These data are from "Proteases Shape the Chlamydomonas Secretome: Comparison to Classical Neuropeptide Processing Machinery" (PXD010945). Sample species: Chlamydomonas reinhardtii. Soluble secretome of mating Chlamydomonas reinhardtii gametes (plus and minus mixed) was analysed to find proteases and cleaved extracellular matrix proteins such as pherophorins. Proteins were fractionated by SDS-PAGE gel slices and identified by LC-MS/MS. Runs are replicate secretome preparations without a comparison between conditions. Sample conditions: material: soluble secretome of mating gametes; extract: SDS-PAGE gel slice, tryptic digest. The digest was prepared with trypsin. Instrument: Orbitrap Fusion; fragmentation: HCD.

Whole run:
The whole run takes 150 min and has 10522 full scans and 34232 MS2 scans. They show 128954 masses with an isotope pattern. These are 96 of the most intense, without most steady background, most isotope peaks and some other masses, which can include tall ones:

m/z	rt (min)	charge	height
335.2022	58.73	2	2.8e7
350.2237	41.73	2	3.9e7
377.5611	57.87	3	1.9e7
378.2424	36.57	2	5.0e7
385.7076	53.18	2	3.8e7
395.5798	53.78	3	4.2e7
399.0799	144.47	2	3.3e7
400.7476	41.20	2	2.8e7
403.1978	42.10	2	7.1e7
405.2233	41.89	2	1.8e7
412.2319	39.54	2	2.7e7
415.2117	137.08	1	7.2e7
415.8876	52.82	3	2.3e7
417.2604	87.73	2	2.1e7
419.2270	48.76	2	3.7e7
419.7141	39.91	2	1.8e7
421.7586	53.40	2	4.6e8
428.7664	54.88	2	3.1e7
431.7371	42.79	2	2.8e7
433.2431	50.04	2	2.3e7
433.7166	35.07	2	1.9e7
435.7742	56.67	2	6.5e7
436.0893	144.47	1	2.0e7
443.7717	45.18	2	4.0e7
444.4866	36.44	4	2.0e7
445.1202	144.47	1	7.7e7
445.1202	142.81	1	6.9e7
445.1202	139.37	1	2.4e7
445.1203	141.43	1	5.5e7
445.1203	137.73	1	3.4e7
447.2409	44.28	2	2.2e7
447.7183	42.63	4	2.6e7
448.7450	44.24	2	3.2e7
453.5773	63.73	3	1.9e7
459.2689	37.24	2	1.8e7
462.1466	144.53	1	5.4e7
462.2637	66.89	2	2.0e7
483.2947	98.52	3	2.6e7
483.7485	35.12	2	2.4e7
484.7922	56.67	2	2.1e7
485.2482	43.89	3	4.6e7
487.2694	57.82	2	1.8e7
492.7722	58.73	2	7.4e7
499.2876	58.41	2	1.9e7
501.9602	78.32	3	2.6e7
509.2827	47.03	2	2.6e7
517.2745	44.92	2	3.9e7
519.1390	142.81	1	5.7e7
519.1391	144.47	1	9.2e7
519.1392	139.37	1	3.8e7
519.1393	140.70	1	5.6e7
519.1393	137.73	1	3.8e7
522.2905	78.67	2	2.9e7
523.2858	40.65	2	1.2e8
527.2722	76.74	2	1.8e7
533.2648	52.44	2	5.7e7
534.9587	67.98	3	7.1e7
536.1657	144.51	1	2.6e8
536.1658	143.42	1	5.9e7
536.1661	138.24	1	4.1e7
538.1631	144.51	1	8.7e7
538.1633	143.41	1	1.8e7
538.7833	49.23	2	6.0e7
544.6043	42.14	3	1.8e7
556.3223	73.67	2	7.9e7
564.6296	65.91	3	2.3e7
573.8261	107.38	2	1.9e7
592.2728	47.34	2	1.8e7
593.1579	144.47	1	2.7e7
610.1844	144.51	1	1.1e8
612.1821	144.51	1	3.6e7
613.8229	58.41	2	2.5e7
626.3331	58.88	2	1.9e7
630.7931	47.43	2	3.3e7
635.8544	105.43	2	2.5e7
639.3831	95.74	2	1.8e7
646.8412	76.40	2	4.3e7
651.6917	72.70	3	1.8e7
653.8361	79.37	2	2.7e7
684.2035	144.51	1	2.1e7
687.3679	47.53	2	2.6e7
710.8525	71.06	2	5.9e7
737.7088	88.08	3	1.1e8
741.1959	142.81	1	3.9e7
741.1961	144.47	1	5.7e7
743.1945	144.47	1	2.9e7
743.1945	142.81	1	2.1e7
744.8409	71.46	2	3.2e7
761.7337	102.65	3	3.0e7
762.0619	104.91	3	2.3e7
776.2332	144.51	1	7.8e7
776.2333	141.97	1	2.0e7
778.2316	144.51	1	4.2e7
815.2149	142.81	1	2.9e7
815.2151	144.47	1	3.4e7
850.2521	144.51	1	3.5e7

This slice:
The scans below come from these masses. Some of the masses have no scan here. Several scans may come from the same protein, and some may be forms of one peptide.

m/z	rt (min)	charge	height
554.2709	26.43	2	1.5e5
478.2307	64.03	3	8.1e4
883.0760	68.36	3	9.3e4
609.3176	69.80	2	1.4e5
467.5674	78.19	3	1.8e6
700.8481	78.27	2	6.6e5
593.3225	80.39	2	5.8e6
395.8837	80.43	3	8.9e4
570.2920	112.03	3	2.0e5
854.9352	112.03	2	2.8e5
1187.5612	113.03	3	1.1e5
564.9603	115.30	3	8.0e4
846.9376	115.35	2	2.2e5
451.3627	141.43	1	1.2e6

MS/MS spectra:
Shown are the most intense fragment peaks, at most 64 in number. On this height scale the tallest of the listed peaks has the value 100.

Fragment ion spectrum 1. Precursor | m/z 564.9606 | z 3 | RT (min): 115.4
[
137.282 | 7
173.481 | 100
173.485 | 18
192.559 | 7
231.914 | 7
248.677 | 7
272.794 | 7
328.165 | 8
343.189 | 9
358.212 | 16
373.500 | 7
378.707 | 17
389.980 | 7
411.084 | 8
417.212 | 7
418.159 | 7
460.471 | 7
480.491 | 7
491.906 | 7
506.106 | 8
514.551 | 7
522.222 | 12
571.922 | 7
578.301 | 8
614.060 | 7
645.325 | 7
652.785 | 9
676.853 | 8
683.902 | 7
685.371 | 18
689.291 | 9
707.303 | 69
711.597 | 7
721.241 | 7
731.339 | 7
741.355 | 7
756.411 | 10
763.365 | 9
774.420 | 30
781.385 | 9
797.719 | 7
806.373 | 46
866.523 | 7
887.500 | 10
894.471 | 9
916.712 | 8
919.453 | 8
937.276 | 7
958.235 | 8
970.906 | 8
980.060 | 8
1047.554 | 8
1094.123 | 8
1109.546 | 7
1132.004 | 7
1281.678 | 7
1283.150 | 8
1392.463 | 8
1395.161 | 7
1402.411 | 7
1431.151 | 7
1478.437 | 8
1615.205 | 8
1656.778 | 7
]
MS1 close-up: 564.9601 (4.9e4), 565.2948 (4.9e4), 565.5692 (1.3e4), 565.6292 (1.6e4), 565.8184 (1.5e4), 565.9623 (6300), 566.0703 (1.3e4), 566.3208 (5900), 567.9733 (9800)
Shortlist:
1) PIFPFTAIVGQDEMK [90%]
Fragment annotation: 358.212 = b(3); 417.212 = PFTA internal; 522.222 = y(4); 685.371 = b(6)-H2O; 689.291 = y(6)-H2O; 707.303 = y(6); 756.411 = b(7)-H2O; 774.420 = b(7); 806.373 = y(7); 887.500 = b(8); 919.453 = y(8)

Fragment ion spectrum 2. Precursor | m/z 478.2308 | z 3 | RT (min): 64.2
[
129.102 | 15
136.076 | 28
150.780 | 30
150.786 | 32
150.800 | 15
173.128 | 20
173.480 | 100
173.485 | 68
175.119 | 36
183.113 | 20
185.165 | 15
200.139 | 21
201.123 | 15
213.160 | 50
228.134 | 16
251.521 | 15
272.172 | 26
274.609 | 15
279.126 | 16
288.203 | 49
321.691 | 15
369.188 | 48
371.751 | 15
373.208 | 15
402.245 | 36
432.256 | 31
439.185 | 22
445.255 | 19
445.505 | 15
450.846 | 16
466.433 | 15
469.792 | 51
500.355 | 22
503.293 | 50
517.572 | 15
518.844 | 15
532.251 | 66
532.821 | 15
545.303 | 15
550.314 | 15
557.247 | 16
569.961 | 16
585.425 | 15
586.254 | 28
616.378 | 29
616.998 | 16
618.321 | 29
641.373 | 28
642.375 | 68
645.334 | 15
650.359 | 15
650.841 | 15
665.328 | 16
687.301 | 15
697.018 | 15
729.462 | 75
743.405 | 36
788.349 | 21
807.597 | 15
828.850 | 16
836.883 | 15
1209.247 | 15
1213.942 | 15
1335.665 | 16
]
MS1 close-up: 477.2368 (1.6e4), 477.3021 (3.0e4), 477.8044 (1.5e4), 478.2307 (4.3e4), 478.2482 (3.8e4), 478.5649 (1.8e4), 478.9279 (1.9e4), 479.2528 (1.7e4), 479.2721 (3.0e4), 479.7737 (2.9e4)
Shortlist:
1) RPDYITTFM(+31.99)EK [40%]
Fragment annotation: 129.102 = y(1)-H2O; 136.076 = imm(Y); 369.188 = b(3); 439.185 = y(3); 532.251 = b(4); 586.254 = y(4); 645.334 = b(5); 687.301 = y(5); 788.349 = y(6)

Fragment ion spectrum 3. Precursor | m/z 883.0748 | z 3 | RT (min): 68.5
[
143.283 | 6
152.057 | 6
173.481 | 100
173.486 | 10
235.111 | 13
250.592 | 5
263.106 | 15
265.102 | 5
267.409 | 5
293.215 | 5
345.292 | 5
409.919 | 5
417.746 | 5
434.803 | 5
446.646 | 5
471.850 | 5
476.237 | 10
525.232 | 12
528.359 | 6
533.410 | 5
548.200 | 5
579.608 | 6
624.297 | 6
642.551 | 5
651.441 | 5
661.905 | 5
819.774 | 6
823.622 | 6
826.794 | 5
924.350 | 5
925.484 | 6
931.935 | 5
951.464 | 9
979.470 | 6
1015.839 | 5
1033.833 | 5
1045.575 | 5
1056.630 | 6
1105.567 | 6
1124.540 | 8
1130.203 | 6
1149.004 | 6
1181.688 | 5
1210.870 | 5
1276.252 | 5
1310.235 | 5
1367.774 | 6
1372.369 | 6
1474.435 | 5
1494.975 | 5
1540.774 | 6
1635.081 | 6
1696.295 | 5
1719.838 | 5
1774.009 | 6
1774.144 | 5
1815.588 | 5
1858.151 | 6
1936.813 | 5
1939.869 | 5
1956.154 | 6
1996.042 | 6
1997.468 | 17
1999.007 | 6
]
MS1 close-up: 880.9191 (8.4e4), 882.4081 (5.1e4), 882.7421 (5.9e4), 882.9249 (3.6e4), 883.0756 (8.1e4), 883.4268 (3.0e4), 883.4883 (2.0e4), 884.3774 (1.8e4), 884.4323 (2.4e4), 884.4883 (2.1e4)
Shortlist: no reliable match

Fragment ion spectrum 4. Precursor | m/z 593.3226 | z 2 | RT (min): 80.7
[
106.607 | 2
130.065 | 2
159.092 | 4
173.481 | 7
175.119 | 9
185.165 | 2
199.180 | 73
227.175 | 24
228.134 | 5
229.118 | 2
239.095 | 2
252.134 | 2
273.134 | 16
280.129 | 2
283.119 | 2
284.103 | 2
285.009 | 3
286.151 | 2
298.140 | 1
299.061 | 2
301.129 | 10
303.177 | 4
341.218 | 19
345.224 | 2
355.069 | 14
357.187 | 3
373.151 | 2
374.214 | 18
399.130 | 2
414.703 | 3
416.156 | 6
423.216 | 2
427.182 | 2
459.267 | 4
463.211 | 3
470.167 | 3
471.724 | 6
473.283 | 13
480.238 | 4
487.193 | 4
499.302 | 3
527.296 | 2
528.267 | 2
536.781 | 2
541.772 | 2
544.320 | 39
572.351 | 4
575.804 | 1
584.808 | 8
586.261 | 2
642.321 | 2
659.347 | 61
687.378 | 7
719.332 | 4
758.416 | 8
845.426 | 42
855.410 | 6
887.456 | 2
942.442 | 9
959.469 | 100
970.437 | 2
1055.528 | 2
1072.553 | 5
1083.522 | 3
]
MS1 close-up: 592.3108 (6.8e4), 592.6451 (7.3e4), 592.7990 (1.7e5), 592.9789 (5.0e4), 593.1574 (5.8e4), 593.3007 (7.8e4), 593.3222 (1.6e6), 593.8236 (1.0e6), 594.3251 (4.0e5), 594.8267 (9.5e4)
Shortlist:
1) LINWDAVAQR [99%]
Fragment annotation: 159.092 = imm(W); 175.119 = y(1); 199.180 = a(2); 227.175 = b(2); 228.134 = IN internal; 273.134 = NW-CO internal; 286.151 = y(2)-NH3; 301.129 = NW internal; 303.177 = y(2); 341.218 = b(3); 357.187 = y(3)-NH3; 373.151 = WDA internal; 374.214 = y(3); 414.703 = y(7)-NH3++; 416.156 = NWD internal; 423.216 = y(7)++; 471.724 = y(8)-NH3++; 473.283 = y(4); 480.238 = y(8)++; 487.193 = NWDA internal; 499.302 = a(4); 527.296 = b(4); 528.267 = y(9)-NH3++; 536.781 = y(9)++; 544.320 = y(5); 584.808 = precursor-NH3++; 642.321 = b(5); 659.347 = y(6); 845.426 = y(7); 942.442 = y(8)-NH3; 959.469 = y(8); 1055.528 = y(9)-NH3; 1072.553 = y(9)

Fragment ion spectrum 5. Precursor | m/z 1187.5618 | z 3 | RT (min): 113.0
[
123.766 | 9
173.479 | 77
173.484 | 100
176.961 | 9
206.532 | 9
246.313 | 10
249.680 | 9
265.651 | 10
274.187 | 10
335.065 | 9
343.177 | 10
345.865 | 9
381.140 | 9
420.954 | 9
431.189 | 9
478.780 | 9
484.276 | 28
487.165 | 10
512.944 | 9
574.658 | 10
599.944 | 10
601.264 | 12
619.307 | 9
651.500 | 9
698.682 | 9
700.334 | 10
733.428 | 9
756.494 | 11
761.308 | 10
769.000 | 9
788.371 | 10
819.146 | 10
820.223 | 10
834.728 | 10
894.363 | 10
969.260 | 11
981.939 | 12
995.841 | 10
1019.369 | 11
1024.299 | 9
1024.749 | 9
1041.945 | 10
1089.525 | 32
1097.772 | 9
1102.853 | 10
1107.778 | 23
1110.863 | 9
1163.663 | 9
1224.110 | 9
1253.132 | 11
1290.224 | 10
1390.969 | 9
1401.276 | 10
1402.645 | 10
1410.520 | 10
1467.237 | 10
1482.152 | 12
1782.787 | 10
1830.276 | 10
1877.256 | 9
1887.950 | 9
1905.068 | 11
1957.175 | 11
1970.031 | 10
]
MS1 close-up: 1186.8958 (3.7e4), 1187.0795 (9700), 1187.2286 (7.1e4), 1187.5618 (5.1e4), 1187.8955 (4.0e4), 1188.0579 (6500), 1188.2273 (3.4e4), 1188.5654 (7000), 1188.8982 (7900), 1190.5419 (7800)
Shortlist:
1) ALADLLPEM(+15.99)QVVANDPFNSDPTDPELMSEEVR selected as M+2 [55%]
Fragment annotation: 274.187 = y(2); 484.276 = b(5); 619.307 = y(5); 981.939 = y(17)++; 1089.525 = y(9); 1402.645 = y(12)

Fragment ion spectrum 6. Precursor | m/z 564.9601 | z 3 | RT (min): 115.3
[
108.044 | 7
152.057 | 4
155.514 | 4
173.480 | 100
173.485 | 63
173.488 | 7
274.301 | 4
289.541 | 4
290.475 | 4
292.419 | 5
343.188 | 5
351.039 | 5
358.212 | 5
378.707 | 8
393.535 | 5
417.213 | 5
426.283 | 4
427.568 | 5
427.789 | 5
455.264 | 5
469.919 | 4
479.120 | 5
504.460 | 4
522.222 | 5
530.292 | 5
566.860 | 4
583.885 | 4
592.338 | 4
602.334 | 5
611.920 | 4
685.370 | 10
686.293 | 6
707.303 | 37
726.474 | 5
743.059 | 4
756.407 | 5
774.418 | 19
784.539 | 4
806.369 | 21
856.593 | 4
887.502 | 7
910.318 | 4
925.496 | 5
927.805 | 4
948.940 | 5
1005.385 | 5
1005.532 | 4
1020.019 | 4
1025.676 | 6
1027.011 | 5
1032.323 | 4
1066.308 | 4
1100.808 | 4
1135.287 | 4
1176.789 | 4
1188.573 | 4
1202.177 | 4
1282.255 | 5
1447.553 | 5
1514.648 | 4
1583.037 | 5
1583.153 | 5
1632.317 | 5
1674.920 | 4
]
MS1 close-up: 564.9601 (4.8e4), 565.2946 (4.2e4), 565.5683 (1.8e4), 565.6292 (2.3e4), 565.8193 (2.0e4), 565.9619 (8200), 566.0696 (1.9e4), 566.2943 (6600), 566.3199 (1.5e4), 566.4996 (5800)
Same precursor as scan 1 and at about the same time. Recurring here: scan 1's b(3), b(7), b(8), y(4), y(6) and y(7).
Shortlist:
1) PIFPFTAIVGQDEMK [99%]
Fragment annotation: 358.212 = b(3); 417.213 = PFTA internal; 455.264 = b(4); 522.222 = y(4); 602.334 = b(5); 685.370 = b(6)-H2O; 707.303 = y(6); 756.407 = b(7)-H2O; 774.418 = b(7); 806.369 = y(7); 887.502 = b(8)

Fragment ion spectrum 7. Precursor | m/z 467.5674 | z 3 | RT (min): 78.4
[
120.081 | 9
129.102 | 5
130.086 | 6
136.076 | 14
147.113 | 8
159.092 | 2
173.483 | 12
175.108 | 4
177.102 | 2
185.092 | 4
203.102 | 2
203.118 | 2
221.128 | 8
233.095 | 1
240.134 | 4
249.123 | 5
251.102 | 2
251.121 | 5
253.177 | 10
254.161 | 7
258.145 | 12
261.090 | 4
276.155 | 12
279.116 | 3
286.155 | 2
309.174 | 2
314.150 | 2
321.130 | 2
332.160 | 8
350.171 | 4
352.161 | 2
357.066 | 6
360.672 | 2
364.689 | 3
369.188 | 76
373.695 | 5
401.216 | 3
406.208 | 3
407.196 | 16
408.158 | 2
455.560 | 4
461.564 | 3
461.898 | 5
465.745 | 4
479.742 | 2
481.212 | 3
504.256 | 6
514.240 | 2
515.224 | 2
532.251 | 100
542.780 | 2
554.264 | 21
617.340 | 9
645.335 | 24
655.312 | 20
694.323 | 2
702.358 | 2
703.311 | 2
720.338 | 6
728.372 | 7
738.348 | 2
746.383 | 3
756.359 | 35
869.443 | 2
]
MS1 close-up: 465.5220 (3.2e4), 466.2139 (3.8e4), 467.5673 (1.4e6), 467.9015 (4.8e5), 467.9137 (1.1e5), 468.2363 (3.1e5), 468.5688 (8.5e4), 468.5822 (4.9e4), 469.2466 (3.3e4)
Shortlist:
1) RPDYITTFMEK [99%]
Fragment annotation: 120.081 = imm(F); 129.102 = y(1)-H2O; 130.086 = y(1)-NH3; 136.076 = imm(Y); 147.113 = y(1); 175.108 = TT-CO internal; 185.092 = TT-H2O internal; 203.102 = TT internal; 221.128 = TF-CO internal; 233.095 = ME-CO internal; 249.123 = TF internal; 251.121 = FM-CO internal; 254.161 = b(2); 258.145 = y(2)-H2O; 261.090 = ME internal; 276.155 = y(2); 279.116 = FM internal; 332.160 = TTF-H2O internal; 350.171 = TTF internal; 352.161 = b(3)-NH3; 364.689 = b(6)-H2O++; 369.188 = b(3); 373.695 = b(6)++; 407.196 = y(3); 408.158 = FME internal; 461.564 = precursor-H2O+++; 481.212 = TTFM internal; 504.256 = a(4); 514.240 = b(4)-H2O; 515.224 = b(4)-NH3; 532.251 = b(4); 554.264 = y(4); 617.340 = a(5); 645.335 = b(5); 655.312 = y(5); 728.372 = b(6)-H2O; 738.348 = y(6)-H2O; 746.383 = b(6); 756.359 = y(6); 869.443 = y(7)

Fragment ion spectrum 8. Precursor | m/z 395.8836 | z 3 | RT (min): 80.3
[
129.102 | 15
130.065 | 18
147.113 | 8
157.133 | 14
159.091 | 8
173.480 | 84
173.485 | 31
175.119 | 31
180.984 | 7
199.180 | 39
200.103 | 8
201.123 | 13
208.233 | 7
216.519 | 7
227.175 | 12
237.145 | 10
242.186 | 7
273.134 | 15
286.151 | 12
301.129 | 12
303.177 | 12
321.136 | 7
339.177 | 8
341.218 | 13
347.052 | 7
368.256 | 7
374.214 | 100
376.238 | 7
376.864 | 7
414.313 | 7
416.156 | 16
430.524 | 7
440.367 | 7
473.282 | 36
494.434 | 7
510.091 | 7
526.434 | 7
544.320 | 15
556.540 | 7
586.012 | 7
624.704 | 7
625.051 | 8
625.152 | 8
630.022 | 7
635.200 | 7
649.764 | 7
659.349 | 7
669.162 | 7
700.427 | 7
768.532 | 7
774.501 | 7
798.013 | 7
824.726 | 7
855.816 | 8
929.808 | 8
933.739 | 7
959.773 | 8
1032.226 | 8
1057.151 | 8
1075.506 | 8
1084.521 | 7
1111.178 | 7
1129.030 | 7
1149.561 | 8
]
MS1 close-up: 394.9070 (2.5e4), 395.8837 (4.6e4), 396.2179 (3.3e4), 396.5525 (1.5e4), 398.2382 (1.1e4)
Same neutral mass as scan 4, in a different charge state and at about the same time. Shared peaks include that scan's b(2), b(3), y(1), y(2), y(3), y(4), y(5) and y(6).
Shortlist:
1) LINWDAVAQR [99%]
Fragment annotation: 159.091 = imm(W); 175.119 = y(1); 199.180 = a(2); 227.175 = b(2); 237.145 = y(4)++; 286.151 = y(2)-NH3; 303.177 = y(2); 341.218 = b(3); 374.214 = y(3); 416.156 = NWD internal; 473.282 = y(4); 544.320 = y(5); 659.349 = y(6)

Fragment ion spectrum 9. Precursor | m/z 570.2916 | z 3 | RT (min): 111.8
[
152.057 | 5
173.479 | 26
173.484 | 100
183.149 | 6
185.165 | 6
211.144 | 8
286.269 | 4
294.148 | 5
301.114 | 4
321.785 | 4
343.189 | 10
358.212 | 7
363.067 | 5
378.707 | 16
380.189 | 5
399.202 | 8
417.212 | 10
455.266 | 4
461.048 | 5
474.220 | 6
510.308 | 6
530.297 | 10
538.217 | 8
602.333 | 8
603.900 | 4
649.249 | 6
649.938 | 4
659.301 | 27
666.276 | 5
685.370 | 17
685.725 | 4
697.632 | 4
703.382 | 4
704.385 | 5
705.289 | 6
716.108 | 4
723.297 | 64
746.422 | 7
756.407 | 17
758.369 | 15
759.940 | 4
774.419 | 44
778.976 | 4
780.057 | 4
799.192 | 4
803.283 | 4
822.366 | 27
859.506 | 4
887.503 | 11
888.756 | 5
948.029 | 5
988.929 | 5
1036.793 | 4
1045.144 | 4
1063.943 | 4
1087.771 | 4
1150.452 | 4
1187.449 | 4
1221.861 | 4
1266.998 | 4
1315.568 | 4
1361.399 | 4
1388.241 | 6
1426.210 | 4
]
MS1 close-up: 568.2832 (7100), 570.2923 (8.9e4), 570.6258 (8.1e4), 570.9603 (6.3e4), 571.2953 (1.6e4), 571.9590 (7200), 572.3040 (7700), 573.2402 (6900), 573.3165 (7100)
Against scan 1, this peptide measures about 15.99 Da heavier. Shared peaks include scan 1's b(3), b(7) and b(8). Moved by the same mass: that scan's y(4) to 538.217, y(6) to 723.297, y(7) to 822.366.
Shortlist:
1) PIFPFTAIVGQDEM(+15.99)K [99%]
Fragment annotation: 183.149 = a(2); 211.144 = b(2); 294.148 = y(2); 301.114 = GQD internal; 358.212 = b(3); 417.212 = PFTA internal; 455.266 = b(4); 474.220 = y(4)-CH4SO; 530.297 = PFTAI internal; 538.217 = y(4); 602.333 = b(5); 649.249 = y(5)-NH3; 659.301 = y(6)-CH4SO; 666.276 = y(5); 685.370 = b(6)-H2O; 703.382 = b(6); 705.289 = y(6)-H2O; 723.297 = y(6); 746.422 = a(7); 756.407 = b(7)-H2O; 758.369 = y(7)-CH4SO; 774.419 = b(7); 822.366 = y(7); 859.506 = a(8); 887.503 = b(8)

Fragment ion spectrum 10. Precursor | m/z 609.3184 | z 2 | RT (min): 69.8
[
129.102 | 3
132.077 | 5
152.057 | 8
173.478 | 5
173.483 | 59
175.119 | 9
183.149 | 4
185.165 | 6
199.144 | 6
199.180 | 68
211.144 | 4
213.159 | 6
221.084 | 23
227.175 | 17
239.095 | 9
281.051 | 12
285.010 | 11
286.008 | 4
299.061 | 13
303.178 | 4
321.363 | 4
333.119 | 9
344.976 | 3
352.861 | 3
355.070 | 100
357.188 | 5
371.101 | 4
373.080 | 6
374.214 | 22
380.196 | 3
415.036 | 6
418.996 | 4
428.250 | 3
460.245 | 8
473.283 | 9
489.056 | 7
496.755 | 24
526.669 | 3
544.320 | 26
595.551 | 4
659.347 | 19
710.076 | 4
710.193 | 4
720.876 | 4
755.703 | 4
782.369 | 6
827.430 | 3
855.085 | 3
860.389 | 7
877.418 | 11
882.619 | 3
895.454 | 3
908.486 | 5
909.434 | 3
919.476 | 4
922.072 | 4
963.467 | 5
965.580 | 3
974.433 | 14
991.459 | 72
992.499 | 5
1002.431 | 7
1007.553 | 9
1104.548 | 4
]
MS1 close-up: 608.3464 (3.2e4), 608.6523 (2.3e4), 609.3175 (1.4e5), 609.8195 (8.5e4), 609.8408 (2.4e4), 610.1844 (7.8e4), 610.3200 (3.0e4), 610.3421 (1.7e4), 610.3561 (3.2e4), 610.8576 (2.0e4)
Relative to scan 4, the neutral mass is about 31.99 Da heavier. Recurring here: that scan's b(2), y(1), y(2), y(3), y(4), y(5) and y(6). Shifted by that mass: scan 4's y(7) to 877.418, y(8) to 991.459, y(9) to 1104.548.
Shortlist:
1) LINW(+31.99)DAVAQR [90%]
Fragment annotation: 175.119 = y(1); 199.180 = a(2); 227.175 = b(2); 303.178 = y(2); 357.188 = y(3)-NH3; 374.214 = y(3); 473.283 = y(4); 544.320 = y(5); 659.347 = y(6); 860.389 = y(7)-NH3; 877.418 = y(7); 974.433 = y(8)-NH3; 991.459 = y(8); 1104.548 = y(9)

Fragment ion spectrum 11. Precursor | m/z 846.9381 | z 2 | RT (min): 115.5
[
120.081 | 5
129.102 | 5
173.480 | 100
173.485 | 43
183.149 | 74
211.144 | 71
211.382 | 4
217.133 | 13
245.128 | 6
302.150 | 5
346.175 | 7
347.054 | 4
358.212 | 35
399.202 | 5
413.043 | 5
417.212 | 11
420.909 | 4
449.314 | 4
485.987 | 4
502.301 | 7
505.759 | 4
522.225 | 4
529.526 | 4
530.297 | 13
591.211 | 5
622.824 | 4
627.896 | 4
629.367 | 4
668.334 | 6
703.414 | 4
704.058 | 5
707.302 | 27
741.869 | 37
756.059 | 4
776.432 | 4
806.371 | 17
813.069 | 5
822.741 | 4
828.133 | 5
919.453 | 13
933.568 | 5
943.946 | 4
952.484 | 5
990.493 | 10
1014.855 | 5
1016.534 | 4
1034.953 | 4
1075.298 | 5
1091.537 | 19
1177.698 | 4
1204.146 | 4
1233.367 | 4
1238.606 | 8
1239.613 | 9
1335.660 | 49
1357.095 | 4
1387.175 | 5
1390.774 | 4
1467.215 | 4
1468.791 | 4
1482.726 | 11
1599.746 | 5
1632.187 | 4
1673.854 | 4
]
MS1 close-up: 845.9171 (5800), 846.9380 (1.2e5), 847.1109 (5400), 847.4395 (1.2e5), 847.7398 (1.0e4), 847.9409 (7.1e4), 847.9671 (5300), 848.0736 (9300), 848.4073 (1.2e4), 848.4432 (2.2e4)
Same neutral mass as scan 1, at another charge and at about the same time. Recurring here: that scan's b(3), y(4), y(6), y(7) and y(8).
Shortlist:
1) PIFPFTAIVGQDEMK [99%]
Fragment annotation: 120.081 = imm(F); 129.102 = y(1)-H2O; 183.149 = a(2); 211.144 = b(2); 217.133 = FP-CO internal; 245.128 = FP internal; 346.175 = PFT internal; 358.212 = b(3); 417.212 = PFTA internal; 522.225 = y(4); 530.297 = PFTAI internal; 629.367 = PFTAIV internal; 668.334 = y(12)++; 707.302 = y(6); 741.869 = y(13)++; 806.371 = y(7); 919.453 = y(8); 990.493 = y(9); 1091.537 = y(10); 1238.606 = y(11); 1239.613 = y(11) isotope; 1335.660 = y(12); 1482.726 = y(13)

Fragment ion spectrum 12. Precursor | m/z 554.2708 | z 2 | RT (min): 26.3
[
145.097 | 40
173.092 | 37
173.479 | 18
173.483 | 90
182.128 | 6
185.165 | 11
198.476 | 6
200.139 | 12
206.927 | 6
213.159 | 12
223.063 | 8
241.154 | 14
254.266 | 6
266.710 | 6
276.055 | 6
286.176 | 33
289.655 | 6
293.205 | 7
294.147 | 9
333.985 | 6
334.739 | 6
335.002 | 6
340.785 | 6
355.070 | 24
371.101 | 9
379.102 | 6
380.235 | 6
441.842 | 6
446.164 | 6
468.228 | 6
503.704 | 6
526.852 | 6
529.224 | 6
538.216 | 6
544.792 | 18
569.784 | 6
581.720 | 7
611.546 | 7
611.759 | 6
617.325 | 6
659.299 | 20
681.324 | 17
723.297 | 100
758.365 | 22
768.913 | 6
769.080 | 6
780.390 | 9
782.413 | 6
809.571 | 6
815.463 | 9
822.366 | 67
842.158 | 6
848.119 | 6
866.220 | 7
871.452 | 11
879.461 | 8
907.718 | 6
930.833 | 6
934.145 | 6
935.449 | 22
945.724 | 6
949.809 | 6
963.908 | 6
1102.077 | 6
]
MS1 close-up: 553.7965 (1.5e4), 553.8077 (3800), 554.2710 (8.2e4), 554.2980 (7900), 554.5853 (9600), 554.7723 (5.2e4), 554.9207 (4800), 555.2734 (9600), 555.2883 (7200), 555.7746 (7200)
Against scan 9, this peptide measures about 601.33 Da lighter. The peaks in common include that scan's y(2), y(4), y(6) and y(7). Shifted by that mass: scan 9's b(7) to 173.092 (b(2) here), b(8) to 286.176 (b(3) here).
Shortlist:
1) TAIVGQDEM(+15.99)K [98%]
Fragment annotation: 145.097 = a(2); 173.092 = b(2); 286.176 = b(3); 294.147 = y(2); 468.228 = y(8)++; 538.216 = y(4); 659.299 = y(6)-CH4SO; 723.297 = y(6); 758.365 = y(7)-CH4SO; 822.366 = y(7); 871.452 = y(8)-CH4SO; 935.449 = y(8)

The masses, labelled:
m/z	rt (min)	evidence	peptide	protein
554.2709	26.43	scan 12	TAIVGQDEM(+15.99)K	CHLI
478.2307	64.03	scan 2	RPDYITTFM(+31.99)EK (only a guess)	Superoxide dismutase (Q42683), if the peptide is right
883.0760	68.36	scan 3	unlabelled	-
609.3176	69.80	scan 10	LINW(+31.99)DAVAQR	Superoxide dismutase (Q42683)
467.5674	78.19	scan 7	RPDYITTFMEK	Superoxide dismutase (Q42683)
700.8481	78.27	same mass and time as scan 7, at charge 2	RPDYITTFMEK	Superoxide dismutase (Q42683)
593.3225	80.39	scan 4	LINWDAVAQR	Superoxide dismutase (Q42683)
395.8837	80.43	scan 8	LINWDAVAQR	Superoxide dismutase (Q42683)
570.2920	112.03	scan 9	PIFPFTAIVGQDEM(+15.99)K	CHLI
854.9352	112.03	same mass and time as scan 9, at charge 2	PIFPFTAIVGQDEM(+15.99)K	CHLI
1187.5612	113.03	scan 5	ALADLLPEM(+15.99)QVVANDPFNSDPTDPELMSEEVR selected as M+2 (uncertain)	CHLI, if the peptide is right
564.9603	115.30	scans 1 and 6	PIFPFTAIVGQDEMK	CHLI
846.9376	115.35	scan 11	PIFPFTAIVGQDEMK	CHLI
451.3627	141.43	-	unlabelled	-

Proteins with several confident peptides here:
- Scans 1, 6, 9, 11 and 12: 2 peptides of Magnesium-chelatase subunit ChlI, chloroplastic (CHLI, Q94FT3). These scans cover residues 77-91 of its 417 residues. Scan 5 may belong here too.
- Scans 4, 7, 8 and 10: 2 peptides of Superoxide dismutase (Q42683). These scans cover residues 208-228 of its 234 residues. Scan 2 may belong here too.